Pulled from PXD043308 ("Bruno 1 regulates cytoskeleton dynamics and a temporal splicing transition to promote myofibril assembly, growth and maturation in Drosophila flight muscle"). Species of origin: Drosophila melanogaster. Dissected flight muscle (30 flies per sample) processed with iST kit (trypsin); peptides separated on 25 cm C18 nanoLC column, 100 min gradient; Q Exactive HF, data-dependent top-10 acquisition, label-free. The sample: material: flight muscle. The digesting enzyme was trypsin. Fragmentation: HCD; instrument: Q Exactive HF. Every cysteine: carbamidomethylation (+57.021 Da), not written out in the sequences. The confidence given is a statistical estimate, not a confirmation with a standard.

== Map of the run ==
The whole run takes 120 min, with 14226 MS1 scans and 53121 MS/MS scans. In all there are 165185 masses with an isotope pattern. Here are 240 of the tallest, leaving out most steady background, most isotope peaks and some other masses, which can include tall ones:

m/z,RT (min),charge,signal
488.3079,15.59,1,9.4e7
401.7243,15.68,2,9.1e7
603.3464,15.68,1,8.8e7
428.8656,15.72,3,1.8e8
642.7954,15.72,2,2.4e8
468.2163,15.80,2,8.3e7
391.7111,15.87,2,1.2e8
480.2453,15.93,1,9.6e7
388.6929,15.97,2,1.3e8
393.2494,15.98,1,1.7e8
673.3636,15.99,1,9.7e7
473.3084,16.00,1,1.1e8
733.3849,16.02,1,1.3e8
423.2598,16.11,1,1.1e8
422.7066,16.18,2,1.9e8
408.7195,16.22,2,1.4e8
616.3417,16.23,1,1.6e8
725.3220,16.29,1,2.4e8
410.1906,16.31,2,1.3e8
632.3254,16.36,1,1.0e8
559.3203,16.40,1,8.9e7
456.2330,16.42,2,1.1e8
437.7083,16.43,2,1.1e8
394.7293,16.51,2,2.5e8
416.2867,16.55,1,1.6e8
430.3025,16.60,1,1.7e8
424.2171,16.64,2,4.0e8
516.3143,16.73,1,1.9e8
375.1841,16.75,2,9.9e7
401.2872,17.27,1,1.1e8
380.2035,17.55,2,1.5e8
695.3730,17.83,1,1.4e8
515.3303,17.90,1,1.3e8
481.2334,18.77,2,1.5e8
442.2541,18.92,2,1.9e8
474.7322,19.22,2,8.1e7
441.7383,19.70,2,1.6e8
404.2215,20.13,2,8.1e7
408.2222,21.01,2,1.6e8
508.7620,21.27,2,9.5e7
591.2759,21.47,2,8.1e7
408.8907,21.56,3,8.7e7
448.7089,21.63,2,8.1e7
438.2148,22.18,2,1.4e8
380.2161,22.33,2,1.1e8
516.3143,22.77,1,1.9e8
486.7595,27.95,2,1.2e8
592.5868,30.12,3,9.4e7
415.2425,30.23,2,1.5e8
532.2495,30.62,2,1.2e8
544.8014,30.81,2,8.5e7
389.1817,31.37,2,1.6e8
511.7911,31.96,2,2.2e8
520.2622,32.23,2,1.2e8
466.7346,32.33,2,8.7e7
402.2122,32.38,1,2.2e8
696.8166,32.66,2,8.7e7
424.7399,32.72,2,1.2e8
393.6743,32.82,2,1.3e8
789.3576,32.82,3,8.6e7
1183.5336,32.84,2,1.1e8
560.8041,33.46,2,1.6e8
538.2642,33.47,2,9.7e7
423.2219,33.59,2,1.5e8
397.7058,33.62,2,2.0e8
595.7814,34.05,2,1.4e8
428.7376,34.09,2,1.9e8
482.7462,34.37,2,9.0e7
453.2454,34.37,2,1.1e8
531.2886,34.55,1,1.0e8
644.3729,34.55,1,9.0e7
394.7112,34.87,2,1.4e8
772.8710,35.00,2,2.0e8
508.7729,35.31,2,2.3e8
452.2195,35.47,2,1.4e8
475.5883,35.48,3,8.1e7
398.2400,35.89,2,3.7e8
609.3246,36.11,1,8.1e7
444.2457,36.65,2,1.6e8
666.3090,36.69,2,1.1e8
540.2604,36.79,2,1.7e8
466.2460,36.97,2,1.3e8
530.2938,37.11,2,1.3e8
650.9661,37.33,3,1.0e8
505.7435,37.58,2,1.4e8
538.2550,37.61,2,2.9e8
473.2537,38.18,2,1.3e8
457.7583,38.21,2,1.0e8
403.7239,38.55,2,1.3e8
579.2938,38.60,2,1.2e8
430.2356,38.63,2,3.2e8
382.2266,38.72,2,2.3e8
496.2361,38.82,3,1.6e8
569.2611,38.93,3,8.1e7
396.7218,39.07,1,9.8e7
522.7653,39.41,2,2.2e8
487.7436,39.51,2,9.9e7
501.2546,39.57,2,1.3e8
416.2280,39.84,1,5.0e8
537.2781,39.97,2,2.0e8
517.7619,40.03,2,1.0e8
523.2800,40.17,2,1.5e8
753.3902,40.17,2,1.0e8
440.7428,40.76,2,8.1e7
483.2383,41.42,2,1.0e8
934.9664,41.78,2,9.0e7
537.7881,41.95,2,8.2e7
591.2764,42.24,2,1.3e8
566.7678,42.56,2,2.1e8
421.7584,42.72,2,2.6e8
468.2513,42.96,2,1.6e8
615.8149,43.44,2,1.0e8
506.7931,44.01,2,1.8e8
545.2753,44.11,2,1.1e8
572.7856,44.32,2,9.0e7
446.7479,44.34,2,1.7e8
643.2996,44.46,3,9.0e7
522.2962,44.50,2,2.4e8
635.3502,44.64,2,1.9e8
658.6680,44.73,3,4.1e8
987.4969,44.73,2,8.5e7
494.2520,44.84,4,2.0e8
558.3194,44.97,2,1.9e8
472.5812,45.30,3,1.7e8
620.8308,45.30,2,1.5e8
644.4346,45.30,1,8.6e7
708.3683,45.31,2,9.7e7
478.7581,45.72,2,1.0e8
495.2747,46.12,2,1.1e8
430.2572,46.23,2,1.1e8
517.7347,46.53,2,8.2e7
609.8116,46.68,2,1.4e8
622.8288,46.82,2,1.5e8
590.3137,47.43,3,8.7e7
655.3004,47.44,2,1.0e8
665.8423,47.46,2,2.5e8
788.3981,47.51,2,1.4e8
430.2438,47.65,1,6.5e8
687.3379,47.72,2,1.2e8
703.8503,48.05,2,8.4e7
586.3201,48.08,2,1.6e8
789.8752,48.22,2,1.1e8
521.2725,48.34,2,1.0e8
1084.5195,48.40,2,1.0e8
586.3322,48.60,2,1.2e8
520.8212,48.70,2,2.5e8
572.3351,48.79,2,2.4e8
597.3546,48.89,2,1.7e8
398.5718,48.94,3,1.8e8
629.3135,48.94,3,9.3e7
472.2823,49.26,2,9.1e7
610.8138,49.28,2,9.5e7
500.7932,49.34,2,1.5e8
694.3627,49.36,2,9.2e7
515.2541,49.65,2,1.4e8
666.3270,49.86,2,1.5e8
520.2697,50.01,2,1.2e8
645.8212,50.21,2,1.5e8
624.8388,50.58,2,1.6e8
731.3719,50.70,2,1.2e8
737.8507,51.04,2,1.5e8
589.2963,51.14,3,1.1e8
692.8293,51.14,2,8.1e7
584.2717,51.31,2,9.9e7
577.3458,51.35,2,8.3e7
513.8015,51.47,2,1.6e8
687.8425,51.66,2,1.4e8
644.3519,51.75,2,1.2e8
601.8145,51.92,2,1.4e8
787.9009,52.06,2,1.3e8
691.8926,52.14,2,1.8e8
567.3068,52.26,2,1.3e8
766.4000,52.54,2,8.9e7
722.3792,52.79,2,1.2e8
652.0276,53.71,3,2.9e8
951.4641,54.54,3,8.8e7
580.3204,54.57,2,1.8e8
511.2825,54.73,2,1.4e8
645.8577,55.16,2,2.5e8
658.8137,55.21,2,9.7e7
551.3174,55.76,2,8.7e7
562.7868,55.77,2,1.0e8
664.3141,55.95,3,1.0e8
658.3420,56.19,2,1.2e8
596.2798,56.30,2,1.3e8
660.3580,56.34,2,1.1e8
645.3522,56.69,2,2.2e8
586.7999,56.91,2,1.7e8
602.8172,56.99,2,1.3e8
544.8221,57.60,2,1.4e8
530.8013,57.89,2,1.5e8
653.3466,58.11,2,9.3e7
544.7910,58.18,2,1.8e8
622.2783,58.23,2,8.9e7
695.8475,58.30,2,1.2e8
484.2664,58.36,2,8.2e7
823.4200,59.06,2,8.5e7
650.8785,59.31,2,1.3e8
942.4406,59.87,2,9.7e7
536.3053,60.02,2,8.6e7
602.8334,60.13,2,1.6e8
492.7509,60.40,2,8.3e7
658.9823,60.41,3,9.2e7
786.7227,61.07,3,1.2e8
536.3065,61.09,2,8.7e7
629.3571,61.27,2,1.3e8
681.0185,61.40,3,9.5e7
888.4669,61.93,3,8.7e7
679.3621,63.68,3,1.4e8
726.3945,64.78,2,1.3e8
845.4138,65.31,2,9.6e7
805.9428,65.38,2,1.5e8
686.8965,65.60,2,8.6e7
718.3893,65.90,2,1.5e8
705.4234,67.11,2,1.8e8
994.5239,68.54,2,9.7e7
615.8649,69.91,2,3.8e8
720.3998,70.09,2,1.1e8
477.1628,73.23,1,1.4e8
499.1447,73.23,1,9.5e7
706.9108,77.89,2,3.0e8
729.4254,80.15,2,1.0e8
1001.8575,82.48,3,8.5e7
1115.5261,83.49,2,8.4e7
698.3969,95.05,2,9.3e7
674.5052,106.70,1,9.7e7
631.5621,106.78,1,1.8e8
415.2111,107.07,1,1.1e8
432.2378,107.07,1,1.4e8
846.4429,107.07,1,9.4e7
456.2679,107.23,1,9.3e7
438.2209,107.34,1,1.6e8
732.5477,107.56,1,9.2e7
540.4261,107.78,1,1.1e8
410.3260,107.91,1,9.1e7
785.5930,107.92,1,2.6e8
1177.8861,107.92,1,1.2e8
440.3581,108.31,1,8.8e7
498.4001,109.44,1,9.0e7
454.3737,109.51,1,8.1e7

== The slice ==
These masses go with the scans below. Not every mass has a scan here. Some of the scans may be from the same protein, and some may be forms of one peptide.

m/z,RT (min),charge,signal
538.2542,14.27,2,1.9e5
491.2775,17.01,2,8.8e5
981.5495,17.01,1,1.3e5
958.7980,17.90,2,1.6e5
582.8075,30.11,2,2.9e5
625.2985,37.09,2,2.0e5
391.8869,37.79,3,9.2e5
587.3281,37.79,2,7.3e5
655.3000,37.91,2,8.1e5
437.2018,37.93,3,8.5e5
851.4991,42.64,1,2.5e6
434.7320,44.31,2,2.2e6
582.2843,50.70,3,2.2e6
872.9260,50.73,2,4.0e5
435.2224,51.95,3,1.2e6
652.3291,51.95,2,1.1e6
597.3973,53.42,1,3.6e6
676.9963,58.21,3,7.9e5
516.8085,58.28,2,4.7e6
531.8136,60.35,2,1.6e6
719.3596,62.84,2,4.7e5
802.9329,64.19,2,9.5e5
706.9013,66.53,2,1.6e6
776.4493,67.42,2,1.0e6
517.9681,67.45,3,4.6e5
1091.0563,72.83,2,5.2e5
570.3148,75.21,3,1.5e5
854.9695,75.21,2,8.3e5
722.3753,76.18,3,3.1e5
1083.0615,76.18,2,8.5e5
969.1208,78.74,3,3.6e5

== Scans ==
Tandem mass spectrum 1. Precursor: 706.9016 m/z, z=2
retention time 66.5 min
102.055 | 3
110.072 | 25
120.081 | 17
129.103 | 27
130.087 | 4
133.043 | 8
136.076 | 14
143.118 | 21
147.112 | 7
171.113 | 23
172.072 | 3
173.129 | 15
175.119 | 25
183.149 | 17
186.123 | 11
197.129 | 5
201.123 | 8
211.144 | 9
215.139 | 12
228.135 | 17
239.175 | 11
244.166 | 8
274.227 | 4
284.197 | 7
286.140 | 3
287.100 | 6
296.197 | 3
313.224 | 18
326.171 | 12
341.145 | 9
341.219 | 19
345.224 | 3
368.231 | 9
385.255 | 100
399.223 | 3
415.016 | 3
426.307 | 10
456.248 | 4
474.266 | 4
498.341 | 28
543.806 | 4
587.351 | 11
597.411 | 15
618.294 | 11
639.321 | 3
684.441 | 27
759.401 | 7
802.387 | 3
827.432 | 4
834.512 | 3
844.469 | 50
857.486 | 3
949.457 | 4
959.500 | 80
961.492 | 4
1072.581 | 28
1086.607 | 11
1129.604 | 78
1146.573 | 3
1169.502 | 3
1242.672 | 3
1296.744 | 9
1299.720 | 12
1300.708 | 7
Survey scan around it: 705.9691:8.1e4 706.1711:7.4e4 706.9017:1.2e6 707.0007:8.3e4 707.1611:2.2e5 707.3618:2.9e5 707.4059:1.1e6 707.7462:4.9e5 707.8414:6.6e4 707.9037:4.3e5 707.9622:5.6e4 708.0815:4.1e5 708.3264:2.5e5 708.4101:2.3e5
Peak assignments: 175.119 [y1] | 385.255 [y3] | 498.341 [y4] | 597.411 [y5] | 684.441 [y6] | 844.469 [y7] | 959.500 [y8] | 1072.581 [y9] | 1129.604 [y10] | 1299.720 [y12] | 171.113 [b2] | 284.197 [b3] | 341.219 [b4] | 368.231 [y3-NH3] | 143.118 [a2] | 313.224 [a4] | 183.149 [internal IP-CO] | 211.144 [internal IP] | 228.135 [internal GIG] | 286.140 [internal GLD] | 399.223 [internal IGLD] | 133.043 [C(cam) immonium]
Assignment: IGIGLDCSVIPLR [secure, 99%]
Protein: Inactive selenide, water dikinase-like protein (Sps1, O18373)

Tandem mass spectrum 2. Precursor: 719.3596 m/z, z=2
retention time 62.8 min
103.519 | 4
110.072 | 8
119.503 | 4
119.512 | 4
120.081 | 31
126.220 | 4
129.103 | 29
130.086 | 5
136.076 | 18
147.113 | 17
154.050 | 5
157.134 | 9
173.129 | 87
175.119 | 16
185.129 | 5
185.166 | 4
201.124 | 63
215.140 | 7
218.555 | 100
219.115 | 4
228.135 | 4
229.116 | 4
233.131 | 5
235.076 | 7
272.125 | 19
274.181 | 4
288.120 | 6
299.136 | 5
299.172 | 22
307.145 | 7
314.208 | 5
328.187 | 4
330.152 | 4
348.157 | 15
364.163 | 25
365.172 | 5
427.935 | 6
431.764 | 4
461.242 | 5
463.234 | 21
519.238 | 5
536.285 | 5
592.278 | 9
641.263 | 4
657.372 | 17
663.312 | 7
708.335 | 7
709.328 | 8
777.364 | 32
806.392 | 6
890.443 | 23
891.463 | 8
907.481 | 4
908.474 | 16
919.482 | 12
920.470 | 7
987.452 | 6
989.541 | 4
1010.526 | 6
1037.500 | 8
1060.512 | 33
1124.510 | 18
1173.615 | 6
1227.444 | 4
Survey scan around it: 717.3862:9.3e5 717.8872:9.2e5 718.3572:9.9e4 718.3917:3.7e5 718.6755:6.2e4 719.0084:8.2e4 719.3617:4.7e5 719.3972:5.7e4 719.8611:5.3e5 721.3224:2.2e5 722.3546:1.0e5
Peak assignments: 147.113 [y1] | 307.145 [y2] | 364.163 [y3] | 463.234 [y4] | 592.278 [y5] | 663.312 [y6] | 777.364 [y7] | 890.443 [y8] | 519.238 [y9(2+)] | 1124.510 [y10] | 201.124 [b2] | 314.208 [b3] | 129.103 [y1-H2O] | 130.086 [y1-NH3] | 1060.512 [y10-CH4SO] | 173.129 [a2] | 299.172 [internal INA] | 348.157 [internal LSM(ox)] | 461.242 [internal ILSM(ox)]
Assignment: SILSM(ox)INAEVGCK [secure, 99%]
Protein: alanine transaminase (Alat, Q8T9D5)

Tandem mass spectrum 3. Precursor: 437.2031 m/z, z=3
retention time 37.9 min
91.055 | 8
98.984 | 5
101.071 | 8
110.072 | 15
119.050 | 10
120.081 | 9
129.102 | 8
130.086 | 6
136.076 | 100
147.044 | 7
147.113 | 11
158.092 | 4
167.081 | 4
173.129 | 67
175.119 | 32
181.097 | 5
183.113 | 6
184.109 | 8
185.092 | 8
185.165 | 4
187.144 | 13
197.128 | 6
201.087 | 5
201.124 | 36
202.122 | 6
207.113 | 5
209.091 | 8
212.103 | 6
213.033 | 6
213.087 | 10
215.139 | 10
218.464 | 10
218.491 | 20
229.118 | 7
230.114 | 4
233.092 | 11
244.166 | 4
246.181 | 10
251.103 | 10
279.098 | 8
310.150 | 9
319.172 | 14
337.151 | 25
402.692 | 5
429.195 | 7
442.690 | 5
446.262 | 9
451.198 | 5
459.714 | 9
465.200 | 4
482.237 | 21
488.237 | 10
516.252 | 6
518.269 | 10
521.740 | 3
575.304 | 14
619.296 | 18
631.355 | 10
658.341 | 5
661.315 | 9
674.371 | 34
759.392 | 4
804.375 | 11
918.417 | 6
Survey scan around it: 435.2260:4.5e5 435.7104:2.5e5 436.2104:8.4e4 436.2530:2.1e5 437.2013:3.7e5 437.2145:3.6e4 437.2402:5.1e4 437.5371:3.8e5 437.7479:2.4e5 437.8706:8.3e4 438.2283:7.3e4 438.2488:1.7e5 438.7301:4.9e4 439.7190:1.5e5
Peak assignments: 175.119 [y1] | 319.172 [y3] | 482.237 [y4] | 619.296 [y5] | 310.150 [y5(2+)] | 804.375 [y7] | 402.692 [y7(2+)] | 918.417 [y8] | 459.714 [y8(2+)] | 516.252 [y9(2+)] | 279.098 [b2] | 158.092 [y1-NH3] | 451.198 [y8-NH3(2+)] | 251.103 [a2] | 101.071 [Q immonium] | 110.072 [H immonium] | 136.076 [Y immonium]
Assignment: YDLNGQHYGSR [secure, 99%]
Protein: Nicalin (CG4972, Q8MZ34)

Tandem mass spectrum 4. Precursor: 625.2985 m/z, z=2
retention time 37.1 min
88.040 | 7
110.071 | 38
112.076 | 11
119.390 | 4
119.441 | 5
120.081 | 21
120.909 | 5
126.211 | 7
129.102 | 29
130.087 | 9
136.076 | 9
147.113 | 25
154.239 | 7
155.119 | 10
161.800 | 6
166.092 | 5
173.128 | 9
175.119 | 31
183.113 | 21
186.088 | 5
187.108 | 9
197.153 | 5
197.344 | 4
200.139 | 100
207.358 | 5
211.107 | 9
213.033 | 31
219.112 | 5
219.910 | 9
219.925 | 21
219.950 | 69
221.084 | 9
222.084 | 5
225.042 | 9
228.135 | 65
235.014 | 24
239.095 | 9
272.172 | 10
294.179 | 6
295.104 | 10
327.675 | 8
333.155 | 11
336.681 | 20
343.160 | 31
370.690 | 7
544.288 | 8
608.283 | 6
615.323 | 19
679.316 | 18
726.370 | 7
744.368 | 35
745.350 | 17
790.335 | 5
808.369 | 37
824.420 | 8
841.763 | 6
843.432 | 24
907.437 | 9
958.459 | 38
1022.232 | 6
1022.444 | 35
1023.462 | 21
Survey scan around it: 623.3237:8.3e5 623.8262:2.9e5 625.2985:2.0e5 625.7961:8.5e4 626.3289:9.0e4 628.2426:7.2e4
Peak assignments: 175.119 [y1] | 608.283 [y5] | 679.316 [y6] | 808.369 [y7] | 907.437 [y8] | 1022.444 [y9] | 228.135 [b2] | 343.160 [b3] | 544.288 [y5-CH4SO] | 615.323 [y6-CH4SO] | 744.368 [y7-CH4SO] | 843.432 [y8-CH4SO] | 958.459 [y9-CH4SO] | 211.107 [b2-NH3] | 200.139 [a2] | 88.040 [D immonium]
Assignment: NLDVEASM(ox)QAR [secure, 99%]
Protein: RE59626p (Dmel\CG10005, Q8MYX4)

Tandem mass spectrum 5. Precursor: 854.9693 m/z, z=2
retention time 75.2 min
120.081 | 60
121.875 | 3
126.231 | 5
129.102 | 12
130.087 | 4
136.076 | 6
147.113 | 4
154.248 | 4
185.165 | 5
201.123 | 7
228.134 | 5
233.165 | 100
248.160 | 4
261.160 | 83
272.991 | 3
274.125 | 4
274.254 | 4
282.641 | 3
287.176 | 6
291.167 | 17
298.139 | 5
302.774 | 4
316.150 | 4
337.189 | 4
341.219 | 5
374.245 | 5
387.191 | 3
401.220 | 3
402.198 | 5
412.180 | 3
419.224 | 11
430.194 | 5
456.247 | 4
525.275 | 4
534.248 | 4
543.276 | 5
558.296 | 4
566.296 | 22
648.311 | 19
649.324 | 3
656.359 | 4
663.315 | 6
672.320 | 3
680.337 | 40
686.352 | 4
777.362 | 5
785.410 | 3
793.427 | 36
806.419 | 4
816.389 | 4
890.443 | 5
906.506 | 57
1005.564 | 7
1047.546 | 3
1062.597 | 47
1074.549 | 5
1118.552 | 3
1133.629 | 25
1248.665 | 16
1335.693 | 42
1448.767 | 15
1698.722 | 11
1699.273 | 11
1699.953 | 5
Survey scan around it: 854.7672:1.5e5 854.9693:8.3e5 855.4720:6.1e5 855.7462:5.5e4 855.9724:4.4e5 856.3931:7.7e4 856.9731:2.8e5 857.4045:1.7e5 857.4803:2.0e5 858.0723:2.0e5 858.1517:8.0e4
Peak assignments: 147.113 [y1] | 291.167 [y3] | 419.224 [y4] | 566.296 [y5] | 680.337 [y6] | 793.427 [y7] | 906.506 [y8] | 1005.564 [y9] | 1062.597 [y10] | 1133.629 [y11] | 1248.665 [y12] | 1335.693 [y13] | 1448.767 [y14] | 261.160 [b2] | 374.245 [b3] | 129.102 [y1-H2O] | 130.087 [y1-NH3] | 401.220 [y4-H2O] | 402.198 [y4-NH3] | 663.315 [y6-NH3] | 558.296 [b5-H2O] | 686.352 [b7-H2O] | 785.410 [b8-H2O] | 233.165 [a2] | 201.123 [internal LS] | 228.134 [internal LN] | 298.139 [internal LSD-H2O] | 316.150 [internal LSD] | 341.219 [internal LLN] | 387.191 [internal LSDA] | 120.081 [F immonium]
Assignment: FLLSDAGVLLNFQGSK [secure, 99%]
Protein: Nicalin (CG4972, Q8MZ34)

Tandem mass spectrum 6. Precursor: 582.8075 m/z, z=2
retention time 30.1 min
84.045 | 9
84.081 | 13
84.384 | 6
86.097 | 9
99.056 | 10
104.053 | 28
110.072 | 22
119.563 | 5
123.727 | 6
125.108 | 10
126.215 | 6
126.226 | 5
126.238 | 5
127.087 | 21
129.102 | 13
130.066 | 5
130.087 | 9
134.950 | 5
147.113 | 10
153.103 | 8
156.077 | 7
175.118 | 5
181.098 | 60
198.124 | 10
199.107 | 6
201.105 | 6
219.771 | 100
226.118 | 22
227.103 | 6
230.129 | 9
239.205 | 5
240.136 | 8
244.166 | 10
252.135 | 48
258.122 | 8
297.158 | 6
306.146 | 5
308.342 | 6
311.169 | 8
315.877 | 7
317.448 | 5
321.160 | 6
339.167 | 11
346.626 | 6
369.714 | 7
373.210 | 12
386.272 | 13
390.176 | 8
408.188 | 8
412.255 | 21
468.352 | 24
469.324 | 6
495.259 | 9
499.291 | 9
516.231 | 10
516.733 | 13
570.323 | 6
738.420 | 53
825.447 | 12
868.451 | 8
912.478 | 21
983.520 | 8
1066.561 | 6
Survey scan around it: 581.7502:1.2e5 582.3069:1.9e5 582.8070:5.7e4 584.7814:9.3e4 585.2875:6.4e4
Peak assignments: nothing assigned
Assignment: unknown

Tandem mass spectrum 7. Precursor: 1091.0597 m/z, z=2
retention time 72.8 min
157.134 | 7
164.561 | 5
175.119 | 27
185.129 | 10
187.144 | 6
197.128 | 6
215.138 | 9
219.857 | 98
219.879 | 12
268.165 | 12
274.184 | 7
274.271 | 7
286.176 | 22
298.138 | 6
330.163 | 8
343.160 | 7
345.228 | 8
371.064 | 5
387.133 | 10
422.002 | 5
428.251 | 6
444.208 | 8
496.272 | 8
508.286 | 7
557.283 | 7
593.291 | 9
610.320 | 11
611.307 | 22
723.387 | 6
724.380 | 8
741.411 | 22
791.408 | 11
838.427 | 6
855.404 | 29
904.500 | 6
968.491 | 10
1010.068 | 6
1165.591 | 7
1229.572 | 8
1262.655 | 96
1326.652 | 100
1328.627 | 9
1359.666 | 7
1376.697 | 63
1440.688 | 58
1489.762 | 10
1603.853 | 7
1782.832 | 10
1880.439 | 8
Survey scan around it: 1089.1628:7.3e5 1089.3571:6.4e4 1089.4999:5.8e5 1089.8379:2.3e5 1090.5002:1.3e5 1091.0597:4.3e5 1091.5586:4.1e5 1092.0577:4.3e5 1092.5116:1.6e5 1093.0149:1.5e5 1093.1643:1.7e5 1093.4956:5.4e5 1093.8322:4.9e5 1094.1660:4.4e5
Peak assignments: 175.119 [y1] | 274.184 [y2] | 345.228 [y3] | 508.286 [y4] | 855.404 [y7] | 968.491 [y8] | 1326.652 [y11] | 1440.688 [y12] | 1782.832 [y15] | 185.129 [b2] | 286.176 [b3] | 741.411 [b7] | 791.408 [y7-CH4SO] | 1165.591 [y10-CH4SO] | 1262.655 [y11-CH4SO] | 1376.697 [y12-CH4SO] | 268.165 [b3-H2O] | 496.272 [b5-H2O] | 610.320 [b6-H2O] | 611.307 [b6-NH3] | 724.380 [b7-NH3] | 838.427 [b8-NH3] | 157.134 [a2] | 187.144 [internal LT-CO] | 197.128 [internal LT-H2O] | 215.138 [internal LT] | 330.163 [internal TLD] | 343.160 [internal LDN] | 444.208 [internal TLDN]
Assignment: ALTLDNINPNFIAM(ox)EYAVR [secure, 99%]
Protein: alanine transaminase (Alat, Q8T9D5)

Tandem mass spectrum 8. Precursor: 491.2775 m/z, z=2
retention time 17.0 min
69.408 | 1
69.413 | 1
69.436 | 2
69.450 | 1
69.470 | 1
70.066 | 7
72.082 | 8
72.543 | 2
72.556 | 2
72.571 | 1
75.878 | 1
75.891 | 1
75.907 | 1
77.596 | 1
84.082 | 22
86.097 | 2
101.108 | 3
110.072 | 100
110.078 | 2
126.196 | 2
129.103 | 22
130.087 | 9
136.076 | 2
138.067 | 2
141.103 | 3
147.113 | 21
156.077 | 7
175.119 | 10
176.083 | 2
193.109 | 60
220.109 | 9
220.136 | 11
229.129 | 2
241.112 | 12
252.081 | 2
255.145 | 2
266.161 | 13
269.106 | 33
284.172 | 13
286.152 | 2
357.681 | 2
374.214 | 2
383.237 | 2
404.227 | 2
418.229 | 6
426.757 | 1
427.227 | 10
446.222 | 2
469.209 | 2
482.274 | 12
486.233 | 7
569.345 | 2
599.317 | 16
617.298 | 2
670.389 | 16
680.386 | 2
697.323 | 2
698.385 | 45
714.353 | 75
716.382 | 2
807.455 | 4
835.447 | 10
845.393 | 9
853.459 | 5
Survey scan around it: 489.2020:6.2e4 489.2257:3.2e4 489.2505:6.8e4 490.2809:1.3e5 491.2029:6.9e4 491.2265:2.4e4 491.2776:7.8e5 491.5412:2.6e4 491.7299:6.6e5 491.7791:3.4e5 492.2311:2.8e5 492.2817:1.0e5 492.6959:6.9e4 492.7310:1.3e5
Peak assignments: 147.113 [y1] | 284.172 [y2] | 383.237 [y3] | 426.757 [y7(2+)] | 286.152 [b2] | 486.233 [b4] | 599.317 [b5] | 698.385 [b6] | 835.447 [b7] | 418.229 [b7(2+)] | 129.103 [y1-H2O] | 130.087 [y1-NH3] | 266.161 [y2-H2O] | 469.209 [b4-NH3] | 670.389 [a6] | 482.274 [precursor-H2O(2+)] | 72.082 [V immonium] | 84.082 [K-NH3 immonium] | 86.097 [L/I immonium] | 101.108 [K immonium] | 110.072 [H immonium]
Assignment: ERAELVHK [secure, 99%]
Protein: alanine transaminase (Alat, Q8T9D5)
Probably mixed in: HMPNEQAR, charge 2, m/z 491.73; its peaks: 175.119 [y1] | 269.106 [b2] | 374.214 [y3] | 617.298 [y5] | 714.353 [y6] | 845.393 [y7]

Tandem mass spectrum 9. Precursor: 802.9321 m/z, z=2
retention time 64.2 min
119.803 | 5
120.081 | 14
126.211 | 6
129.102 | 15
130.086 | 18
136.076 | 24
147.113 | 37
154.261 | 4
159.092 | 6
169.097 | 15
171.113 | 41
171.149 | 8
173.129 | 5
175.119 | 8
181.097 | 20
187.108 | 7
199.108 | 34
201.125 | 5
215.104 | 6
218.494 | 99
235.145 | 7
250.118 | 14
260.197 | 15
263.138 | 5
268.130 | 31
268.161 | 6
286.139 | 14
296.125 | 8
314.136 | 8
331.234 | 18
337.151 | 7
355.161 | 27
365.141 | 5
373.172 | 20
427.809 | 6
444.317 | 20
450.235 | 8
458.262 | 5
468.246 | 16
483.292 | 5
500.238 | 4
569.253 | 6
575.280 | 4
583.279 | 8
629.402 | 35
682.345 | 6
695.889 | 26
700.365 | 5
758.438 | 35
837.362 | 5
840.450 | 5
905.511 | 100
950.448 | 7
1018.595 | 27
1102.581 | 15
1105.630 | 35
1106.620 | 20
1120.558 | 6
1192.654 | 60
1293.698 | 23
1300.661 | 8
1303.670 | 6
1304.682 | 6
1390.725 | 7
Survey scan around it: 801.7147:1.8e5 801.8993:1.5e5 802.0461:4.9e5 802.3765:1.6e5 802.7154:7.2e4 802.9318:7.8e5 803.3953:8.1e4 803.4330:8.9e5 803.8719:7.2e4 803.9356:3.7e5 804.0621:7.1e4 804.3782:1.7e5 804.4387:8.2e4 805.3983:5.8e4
Peak assignments: 147.113 [y1] | 260.197 [y2] | 331.234 [y3] | 444.317 [y4] | 629.402 [y6] | 758.438 [y7] | 905.511 [y8] | 1018.595 [y9] | 1105.630 [y10] | 1192.654 [y11] | 1293.698 [y12] | 695.889 [y13(2+)] | 215.104 [b2] | 500.238 [b5] | 129.102 [y1-H2O] | 130.086 [y1-NH3] | 569.253 [b6-H2O] | 682.345 [b7-H2O] | 187.108 [a2] | 171.113 [internal PT-CO] | 173.129 [internal SI-CO] | 181.097 [internal PT-H2O] | 199.108 [internal PT] | 201.125 [internal SI] | 268.130 [internal PTS-H2O] | 286.139 [internal PTS] | 296.125 [internal DPT-H2O] | 314.136 [internal DPT] | 373.172 [internal PTSS] | 120.081 [F immonium]
Assignment: VDPTSSIFEGQLAIK [secure, 99%]
Protein: Nicalin (CG4972, Q8MZ34)

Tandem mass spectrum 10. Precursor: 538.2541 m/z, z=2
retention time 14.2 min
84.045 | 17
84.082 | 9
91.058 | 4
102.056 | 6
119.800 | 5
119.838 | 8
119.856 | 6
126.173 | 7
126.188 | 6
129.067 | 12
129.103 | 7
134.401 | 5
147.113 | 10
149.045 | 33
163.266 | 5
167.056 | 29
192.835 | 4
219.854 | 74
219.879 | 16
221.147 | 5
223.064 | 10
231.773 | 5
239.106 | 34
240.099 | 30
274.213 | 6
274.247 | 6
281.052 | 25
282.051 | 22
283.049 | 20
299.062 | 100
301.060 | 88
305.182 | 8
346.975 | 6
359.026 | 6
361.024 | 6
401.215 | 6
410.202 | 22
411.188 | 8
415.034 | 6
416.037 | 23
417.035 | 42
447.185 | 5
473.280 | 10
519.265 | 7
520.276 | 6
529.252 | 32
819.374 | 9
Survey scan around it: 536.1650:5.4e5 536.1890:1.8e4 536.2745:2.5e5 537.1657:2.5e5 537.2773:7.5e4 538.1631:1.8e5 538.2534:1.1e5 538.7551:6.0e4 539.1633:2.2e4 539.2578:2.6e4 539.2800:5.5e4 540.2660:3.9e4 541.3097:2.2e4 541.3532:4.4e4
Peak assignments: nothing assigned
Assignment: no peptide assigned

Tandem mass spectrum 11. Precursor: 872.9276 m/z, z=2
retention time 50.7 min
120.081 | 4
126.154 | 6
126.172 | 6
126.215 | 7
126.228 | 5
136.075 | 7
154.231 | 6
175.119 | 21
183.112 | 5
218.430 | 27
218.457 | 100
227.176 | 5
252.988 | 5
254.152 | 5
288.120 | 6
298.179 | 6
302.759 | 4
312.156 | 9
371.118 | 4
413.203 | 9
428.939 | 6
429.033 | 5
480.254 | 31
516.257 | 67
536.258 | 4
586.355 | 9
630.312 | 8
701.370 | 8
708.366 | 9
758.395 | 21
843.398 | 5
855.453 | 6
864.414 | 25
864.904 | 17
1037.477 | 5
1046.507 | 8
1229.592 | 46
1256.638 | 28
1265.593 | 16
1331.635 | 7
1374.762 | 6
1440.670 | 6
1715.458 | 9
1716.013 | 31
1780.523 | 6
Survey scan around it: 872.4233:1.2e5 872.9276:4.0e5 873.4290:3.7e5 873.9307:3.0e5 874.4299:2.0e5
Peak assignments: 175.119 [y1] | 480.254 [y4] | 708.366 [y6] | 1229.592 [y11] | 516.257 [b4] | 1037.477 [b9] | 1265.593 [b11] | 864.414 [precursor-NH3(2+)] | 120.081 [F immonium]
Assignment: RPFDPTAHDLDASFR [probable, 90%]
Protein: Inactive selenide, water dikinase-like protein (Sps1, O18373)

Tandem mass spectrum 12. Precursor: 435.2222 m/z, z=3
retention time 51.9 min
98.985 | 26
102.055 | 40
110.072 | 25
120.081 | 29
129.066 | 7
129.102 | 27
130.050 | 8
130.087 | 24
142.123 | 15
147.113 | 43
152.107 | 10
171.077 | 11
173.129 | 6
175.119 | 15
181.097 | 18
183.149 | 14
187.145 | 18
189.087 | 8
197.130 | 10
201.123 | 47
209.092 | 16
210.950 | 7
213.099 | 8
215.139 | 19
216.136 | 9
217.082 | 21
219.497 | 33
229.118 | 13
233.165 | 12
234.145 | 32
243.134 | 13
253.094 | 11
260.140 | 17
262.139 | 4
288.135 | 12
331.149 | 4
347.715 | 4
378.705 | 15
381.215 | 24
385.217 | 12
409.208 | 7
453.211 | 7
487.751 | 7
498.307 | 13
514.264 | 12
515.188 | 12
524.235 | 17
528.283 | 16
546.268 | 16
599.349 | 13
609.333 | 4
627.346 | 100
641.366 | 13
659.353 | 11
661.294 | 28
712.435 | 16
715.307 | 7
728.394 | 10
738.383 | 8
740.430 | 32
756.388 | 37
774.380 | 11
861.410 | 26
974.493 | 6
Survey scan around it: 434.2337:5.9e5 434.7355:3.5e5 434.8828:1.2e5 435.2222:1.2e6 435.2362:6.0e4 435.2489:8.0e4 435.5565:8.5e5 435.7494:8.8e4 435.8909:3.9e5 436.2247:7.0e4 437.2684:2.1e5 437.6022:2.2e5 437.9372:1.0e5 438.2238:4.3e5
Peak assignments: 147.113 [y1] | 262.139 [y2] | 409.208 [y3] | 524.235 [y4] | 661.294 [y5] | 331.149 [y5(2+)] | 774.380 [y6] | 861.410 [y7] | 974.493 [y8] | 487.751 [y8(2+)] | 215.139 [b2] | 129.102 [y1-H2O] | 130.087 [y1-NH3] | 197.130 [b2-H2O] | 187.145 [a2] | 453.211 [internal SIHD] | 515.188 [internal HDFD] | 110.072 [H immonium] | 120.081 [F immonium]
Assignment: LTDLSIHDFDK [secure, 99%]
Protein: Nicalin (CG4972, Q8MZ34)

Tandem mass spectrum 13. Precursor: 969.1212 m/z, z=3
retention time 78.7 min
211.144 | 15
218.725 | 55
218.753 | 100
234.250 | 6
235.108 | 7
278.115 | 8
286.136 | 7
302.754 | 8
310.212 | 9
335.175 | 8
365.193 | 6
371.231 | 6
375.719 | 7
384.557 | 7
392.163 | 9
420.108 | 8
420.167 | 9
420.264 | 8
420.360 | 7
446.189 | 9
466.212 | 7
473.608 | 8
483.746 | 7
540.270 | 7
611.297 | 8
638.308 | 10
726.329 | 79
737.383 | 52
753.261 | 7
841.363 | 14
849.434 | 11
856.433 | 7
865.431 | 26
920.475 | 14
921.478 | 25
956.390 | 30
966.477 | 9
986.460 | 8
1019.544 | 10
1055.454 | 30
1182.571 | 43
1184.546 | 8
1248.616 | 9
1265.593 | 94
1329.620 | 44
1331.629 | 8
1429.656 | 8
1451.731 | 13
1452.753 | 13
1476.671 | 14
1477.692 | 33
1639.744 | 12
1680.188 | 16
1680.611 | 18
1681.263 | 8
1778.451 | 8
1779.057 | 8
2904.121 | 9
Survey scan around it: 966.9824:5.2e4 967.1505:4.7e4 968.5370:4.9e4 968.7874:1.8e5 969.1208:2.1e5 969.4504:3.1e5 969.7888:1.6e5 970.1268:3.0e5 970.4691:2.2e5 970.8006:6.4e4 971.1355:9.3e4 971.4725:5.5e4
Peak assignments: 335.175 [y3] | 466.212 [y4] | 726.329 [y6] | 841.363 [y7] | 956.390 [y8] | 1055.454 [y9] | 1265.593 [y11] | 365.193 [b4] | 638.308 [b6] | 737.383 [b7] | 865.431 [b8] | 966.477 [b9] | 483.746 [b9(2+)] | 1182.571 [b11] | 1329.620 [b12] | 1476.671 [b13] | 1639.744 [b14] | 211.144 [internal PI] | 310.212 [internal PIV] | 392.163 [internal PYM] | 446.189 [internal QTTD] | 540.270 [internal PIVDD]
Assignment: HGGLCLVQTTDFFYPIVDDPYMMGK picked at isotope +1 [secure, 99%]
Protein: Inactive selenide, water dikinase-like protein (Sps1, O18373)

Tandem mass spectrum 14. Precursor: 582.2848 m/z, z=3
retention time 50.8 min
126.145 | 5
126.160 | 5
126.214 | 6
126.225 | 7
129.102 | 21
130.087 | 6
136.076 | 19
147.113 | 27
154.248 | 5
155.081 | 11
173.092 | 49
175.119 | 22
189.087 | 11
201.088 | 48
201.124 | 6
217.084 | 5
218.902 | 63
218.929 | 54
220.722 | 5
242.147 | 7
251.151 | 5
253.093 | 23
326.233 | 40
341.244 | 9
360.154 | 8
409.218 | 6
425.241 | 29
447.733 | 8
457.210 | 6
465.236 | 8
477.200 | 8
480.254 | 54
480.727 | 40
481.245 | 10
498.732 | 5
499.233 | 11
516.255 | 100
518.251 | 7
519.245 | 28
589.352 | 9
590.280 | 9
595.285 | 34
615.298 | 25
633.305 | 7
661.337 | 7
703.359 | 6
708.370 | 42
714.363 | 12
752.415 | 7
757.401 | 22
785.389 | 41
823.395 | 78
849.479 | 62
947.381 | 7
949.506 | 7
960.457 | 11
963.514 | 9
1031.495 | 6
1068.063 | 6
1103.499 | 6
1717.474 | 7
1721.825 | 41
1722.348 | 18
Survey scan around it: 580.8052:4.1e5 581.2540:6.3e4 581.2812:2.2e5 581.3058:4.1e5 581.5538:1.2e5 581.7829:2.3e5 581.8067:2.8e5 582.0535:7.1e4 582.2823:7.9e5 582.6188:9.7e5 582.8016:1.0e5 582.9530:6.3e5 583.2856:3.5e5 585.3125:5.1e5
The same neutral mass as scan 11, at another charge and at about the same time. Shared peaks include that scan's b4, y1, y4 and y6.
Peak assignments: 175.119 [y1] | 409.218 [y3] | 480.254 [y4] | 595.285 [y5] | 708.370 [y6] | 823.395 [y7] | 960.457 [y8] | 480.727 [y8(2+)] | 1031.495 [y9] | 615.298 [y11(2+)] | 516.255 [b4] | 714.363 [b6] | 785.389 [b7] | 519.245 [b9(2+)] | 633.305 [b11(2+)] | 499.233 [b4-NH3] | 757.401 [a7] | 155.081 [internal TA-H2O] | 173.092 [internal TA] | 253.093 [internal HD] | 360.154 [internal PFD] | 457.210 [internal PFDP]
Assignment: RPFDPTAHDLDASFR [secure, 99%]
Protein: Inactive selenide, water dikinase-like protein (Sps1, O18373)

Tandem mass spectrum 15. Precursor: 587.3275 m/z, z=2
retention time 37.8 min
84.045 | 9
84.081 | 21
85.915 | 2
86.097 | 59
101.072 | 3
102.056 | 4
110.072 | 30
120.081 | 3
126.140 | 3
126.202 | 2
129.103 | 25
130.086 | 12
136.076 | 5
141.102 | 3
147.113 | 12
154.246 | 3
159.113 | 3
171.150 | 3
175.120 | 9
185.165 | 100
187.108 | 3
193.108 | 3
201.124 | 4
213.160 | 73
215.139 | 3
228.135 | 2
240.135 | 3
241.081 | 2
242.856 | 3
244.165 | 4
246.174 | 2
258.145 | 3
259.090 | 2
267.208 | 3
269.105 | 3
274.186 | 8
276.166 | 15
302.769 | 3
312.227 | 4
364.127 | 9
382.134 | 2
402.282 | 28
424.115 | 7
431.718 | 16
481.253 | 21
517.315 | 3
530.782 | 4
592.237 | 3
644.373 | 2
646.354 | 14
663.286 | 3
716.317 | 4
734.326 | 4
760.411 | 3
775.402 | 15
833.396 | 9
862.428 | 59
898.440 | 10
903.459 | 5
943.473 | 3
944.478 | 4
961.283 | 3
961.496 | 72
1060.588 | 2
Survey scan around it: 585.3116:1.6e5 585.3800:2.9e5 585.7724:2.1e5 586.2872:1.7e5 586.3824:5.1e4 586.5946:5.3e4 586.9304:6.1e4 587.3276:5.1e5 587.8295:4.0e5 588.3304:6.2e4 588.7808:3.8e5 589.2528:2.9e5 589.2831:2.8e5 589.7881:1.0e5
Peak assignments: 147.113 [y1] | 402.282 [y3] | 517.315 [y4] | 646.354 [y5] | 775.402 [y6] | 862.428 [y7] | 431.718 [y7(2+)] | 961.496 [y8] | 481.253 [y8(2+)] | 530.782 [y9(2+)] | 213.160 [b2] | 312.227 [b3] | 129.103 [y1-H2O] | 130.086 [y1-NH3] | 944.478 [y8-NH3] | 185.165 [a2] | 159.113 [internal VS-CO] | 187.108 [internal VS] | 84.045 [E-H2O immonium] | 84.081 [K-NH3 immonium] | 86.097 [L/I immonium] | 102.056 [E immonium]
Assignment: LVVSEEDVRK [secure, 99%]
Protein: Inactive selenide, water dikinase-like protein (Sps1, O18373)

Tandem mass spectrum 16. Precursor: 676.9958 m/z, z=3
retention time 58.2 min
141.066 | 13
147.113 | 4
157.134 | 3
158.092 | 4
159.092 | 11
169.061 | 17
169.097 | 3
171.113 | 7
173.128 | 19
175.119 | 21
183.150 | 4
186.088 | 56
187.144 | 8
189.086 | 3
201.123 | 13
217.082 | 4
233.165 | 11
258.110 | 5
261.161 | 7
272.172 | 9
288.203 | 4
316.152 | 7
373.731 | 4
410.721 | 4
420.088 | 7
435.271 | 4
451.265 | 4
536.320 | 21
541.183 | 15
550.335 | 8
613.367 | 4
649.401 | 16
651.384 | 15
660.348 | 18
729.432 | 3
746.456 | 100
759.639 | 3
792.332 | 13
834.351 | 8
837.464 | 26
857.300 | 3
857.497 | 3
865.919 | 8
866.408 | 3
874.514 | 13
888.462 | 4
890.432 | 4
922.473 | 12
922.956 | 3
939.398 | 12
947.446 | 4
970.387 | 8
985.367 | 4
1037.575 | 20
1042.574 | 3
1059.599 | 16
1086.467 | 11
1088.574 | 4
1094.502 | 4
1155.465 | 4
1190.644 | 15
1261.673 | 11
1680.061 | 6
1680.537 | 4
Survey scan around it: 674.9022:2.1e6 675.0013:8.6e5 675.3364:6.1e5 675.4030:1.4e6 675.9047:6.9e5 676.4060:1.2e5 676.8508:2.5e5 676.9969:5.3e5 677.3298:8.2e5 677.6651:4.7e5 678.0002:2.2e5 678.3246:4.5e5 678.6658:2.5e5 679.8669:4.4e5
Peak assignments: 175.119 [y1] | 288.203 [y2] | 435.271 [y3] | 536.320 [y4] | 649.401 [y5] | 746.456 [y6] | 373.731 [y6(2+)] | 874.514 [y7] | 1059.599 [y9] | 1190.644 [y10] | 1261.673 [y11] | 186.088 [b2] | 970.387 [b9] | 1155.465 [b11] | 729.432 [y6-NH3] | 1042.574 [y9-NH3] | 169.061 [b2-NH3] | 158.092 [a2] | 171.113 [internal IG] | 233.165 [internal FL-CO] | 261.161 [internal FL]
Assignment: ANIGDCHAMGQQPLTFLR [secure, 99%]
Protein: alanine transaminase (Alat, Q8T9D5)

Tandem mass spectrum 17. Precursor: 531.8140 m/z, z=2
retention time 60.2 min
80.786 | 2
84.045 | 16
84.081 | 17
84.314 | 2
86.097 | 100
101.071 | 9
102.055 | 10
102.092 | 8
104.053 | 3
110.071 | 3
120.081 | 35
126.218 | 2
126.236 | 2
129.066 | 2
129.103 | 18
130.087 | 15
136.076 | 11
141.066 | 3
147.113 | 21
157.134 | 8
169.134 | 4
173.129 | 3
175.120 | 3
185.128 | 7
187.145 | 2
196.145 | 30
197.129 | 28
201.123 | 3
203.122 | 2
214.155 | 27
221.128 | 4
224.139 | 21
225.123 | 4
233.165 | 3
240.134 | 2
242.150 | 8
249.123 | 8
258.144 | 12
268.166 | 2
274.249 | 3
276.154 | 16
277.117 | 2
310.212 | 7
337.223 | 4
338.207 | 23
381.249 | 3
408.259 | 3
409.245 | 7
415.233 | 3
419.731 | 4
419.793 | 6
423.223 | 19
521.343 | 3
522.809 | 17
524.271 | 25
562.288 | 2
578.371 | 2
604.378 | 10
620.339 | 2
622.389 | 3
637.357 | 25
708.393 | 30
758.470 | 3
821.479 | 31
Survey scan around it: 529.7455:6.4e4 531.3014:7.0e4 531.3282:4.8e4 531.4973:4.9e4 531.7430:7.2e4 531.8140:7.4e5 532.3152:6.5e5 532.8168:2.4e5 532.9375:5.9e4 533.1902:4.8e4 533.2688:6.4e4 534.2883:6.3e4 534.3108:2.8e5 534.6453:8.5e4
Peak assignments: 147.113 [y1] | 276.154 [y2] | 423.223 [y3] | 524.271 [y4] | 637.357 [y5] | 708.393 [y6] | 821.479 [y7] | 242.150 [b2] | 129.103 [y1-H2O] | 130.087 [y1-NH3] | 258.144 [y2-H2O] | 224.139 [b2-H2O] | 225.123 [b2-NH3] | 337.223 [b3-H2O] | 338.207 [b3-NH3] | 408.259 [b4-H2O] | 409.245 [b4-NH3] | 521.343 [b5-H2O] | 622.389 [b6-H2O] | 101.071 [a1] | 214.155 [a2] | 522.809 [precursor-H2O(2+)] | 157.134 [internal LA-CO] | 185.128 [internal LA] | 221.128 [internal TF-CO] | 249.123 [internal TF] | 277.117 [internal FE] | 84.045 [E-H2O immonium] | 84.081 [K-NH3 immonium] | 86.097 [L/I immonium] | 102.055 [E immonium] | 120.081 [F immonium]
Assignment: QLLALTFEK [secure, 99%]
Protein: alanine transaminase (Alat, Q8T9D5)

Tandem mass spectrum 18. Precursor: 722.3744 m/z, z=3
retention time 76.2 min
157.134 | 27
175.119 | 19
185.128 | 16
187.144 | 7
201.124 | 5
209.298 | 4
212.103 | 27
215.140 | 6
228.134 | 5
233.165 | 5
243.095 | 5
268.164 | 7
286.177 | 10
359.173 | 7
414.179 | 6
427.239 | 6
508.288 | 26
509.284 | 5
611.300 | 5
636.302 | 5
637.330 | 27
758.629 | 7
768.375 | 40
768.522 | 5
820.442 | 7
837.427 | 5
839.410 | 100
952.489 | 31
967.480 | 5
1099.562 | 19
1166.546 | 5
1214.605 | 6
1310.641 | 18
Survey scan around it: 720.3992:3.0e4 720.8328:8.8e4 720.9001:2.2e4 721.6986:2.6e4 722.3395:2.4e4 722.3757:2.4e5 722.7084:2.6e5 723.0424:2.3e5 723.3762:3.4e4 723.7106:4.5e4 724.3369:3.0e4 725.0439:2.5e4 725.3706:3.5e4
Against scan 7, the neutral mass is about 16.00 Da lighter. Recurring here: scan 7's b2, b3, y1 and y4. Moved by the same mass: scan 7's y7 to 839.410, y8 to 952.489.
Peak assignments: 175.119 [y1] | 508.288 [y4] | 637.330 [y5] | 768.375 [y6] | 839.410 [y7] | 952.489 [y8] | 1099.562 [y9] | 185.128 [b2] | 286.177 [b3] | 268.164 [b3-H2O] | 611.300 [b6-NH3] | 157.134 [a2] | 187.144 [internal LT-CO] | 212.103 [internal NP] | 215.140 [internal LT] | 228.134 [internal NI] | 359.173 [internal PNF]
Assignment: ALTLDNINPNFIAMEYAVR [secure, 99%]
Protein: alanine transaminase (Alat, Q8T9D5)

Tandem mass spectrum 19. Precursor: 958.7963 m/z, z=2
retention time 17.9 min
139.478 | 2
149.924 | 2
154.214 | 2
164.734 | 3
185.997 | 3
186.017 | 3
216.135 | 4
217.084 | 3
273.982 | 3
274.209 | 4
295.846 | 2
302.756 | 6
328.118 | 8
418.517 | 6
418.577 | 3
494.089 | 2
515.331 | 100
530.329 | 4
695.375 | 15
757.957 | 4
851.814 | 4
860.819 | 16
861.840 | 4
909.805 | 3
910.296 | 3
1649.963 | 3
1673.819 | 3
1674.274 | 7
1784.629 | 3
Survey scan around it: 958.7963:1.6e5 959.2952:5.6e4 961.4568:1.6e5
Peak assignments: nothing assigned
Assignment: not identified

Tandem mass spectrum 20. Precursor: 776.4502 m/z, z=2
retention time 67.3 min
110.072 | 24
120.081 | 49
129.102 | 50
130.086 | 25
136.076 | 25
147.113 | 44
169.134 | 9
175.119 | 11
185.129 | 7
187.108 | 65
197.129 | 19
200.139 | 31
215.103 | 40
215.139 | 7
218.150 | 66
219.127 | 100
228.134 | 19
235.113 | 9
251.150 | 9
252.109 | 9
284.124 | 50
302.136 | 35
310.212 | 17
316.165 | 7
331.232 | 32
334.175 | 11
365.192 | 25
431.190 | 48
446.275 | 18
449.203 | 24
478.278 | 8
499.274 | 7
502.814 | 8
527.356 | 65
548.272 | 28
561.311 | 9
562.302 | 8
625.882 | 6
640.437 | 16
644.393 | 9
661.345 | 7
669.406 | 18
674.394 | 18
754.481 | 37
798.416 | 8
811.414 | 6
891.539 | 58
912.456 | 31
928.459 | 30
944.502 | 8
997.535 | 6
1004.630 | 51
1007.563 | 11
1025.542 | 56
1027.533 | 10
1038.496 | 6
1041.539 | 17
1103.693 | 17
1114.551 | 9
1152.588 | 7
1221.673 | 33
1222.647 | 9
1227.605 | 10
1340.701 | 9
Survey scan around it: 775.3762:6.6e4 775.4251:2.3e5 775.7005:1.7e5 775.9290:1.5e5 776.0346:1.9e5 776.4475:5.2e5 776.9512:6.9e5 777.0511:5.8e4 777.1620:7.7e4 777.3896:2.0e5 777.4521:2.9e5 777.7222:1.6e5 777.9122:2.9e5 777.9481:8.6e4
Peak assignments: 147.113 [y1] | 218.150 [y2] | 331.232 [y3] | 527.356 [y5] | 640.437 [y6] | 754.481 [y7] | 891.539 [y8] | 446.275 [y8(2+)] | 1004.630 [y9] | 502.814 [y9(2+)] | 1103.693 [y10] | 625.882 [y11(2+)] | 669.406 [y12(2+)] | 215.103 [b2] | 302.136 [b3] | 449.203 [b4] | 548.272 [b5] | 798.416 [b7] | 912.456 [b8] | 1025.542 [b9] | 1221.673 [b11] | 129.102 [y1-H2O] | 130.086 [y1-NH3] | 200.139 [y2-H2O] | 284.124 [b3-H2O] | 431.190 [b4-H2O] | 187.108 [a2] | 169.134 [internal PV-CO] | 185.129 [internal IA] | 197.129 [internal PV] | 228.134 [internal NL] | 251.150 [internal IH] | 252.109 [internal HN] | 310.212 [internal LPV] | 316.165 [internal VSF-H2O] | 334.175 [internal VSF] | 365.192 [internal IHN] | 478.278 [internal IHNL] | 110.072 [H immonium] | 120.081 [F immonium]
Assignment: DVSFVIHNLPVIAK [secure, 99%]
Protein: Inactive selenide, water dikinase-like protein (Sps1, O18373)

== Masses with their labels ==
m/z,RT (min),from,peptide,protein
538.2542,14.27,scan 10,not assigned,-
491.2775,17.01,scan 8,ERAELVHK,Alat
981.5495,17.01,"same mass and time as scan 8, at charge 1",ERAELVHK,Alat
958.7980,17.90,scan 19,not assigned,-
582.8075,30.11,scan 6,not assigned,-
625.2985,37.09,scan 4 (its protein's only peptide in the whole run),NLDVEASM(ox)QAR,RE59626p (Q8MYX4) (rests on one peptide)
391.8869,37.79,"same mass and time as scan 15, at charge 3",LVVSEEDVRK,Sps1
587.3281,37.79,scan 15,LVVSEEDVRK,Sps1
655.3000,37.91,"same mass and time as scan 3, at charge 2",YDLNGQHYGSR,Nicalin (Q8MZ34)
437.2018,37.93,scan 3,YDLNGQHYGSR,Nicalin (Q8MZ34)
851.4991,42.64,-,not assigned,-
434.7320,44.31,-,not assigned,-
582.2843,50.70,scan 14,RPFDPTAHDLDASFR,Sps1
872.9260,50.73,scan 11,RPFDPTAHDLDASFR,Sps1
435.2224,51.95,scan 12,LTDLSIHDFDK,Nicalin (Q8MZ34)
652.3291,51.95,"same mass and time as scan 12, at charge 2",LTDLSIHDFDK,Nicalin (Q8MZ34)
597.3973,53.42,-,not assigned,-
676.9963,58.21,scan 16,ANIGDCHAMGQQPLTFLR,Alat
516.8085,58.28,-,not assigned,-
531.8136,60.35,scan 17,QLLALTFEK,Alat
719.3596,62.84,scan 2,SILSM(ox)INAEVGCK,Alat
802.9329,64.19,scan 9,VDPTSSIFEGQLAIK,Nicalin (Q8MZ34)
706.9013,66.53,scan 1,IGIGLDCSVIPLR,Sps1
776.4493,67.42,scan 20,DVSFVIHNLPVIAK,Sps1
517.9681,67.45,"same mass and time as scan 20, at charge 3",DVSFVIHNLPVIAK,Sps1
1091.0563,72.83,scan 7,ALTLDNINPNFIAM(ox)EYAVR,Alat
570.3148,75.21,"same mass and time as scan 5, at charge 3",FLLSDAGVLLNFQGSK,Nicalin (Q8MZ34)
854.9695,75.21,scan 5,FLLSDAGVLLNFQGSK,Nicalin (Q8MZ34)
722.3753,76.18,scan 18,ALTLDNINPNFIAMEYAVR,Alat
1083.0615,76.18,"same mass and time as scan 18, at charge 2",ALTLDNINPNFIAMEYAVR,Alat
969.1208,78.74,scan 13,HGGLCLVQTTDFFYPIVDDPYMMGK picked at isotope +1,Sps1

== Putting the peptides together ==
- Scans 1, 11, 13, 14, 15 and 20: 5 peptides of Inactive selenide, water dikinase-like protein (Sps1, O18373). These scans cover residues 25-39, 86-123, 248-257 and 307-320 of its 398 residues.
- Scans 2, 7, 8, 16, 17 and 18: 5 peptides of alanine transaminase (Alat, Q8T9D5). These scans cover residues 93-111, 139-165, 239-251 and 460-467 of its 568 residues.
- Scans 3, 5, 9 and 12: 4 peptides of Nicalin (CG4972, Q8MZ34). These scans cover residues 46-56, 81-91, 271-286 and 429-443 of its 561 residues.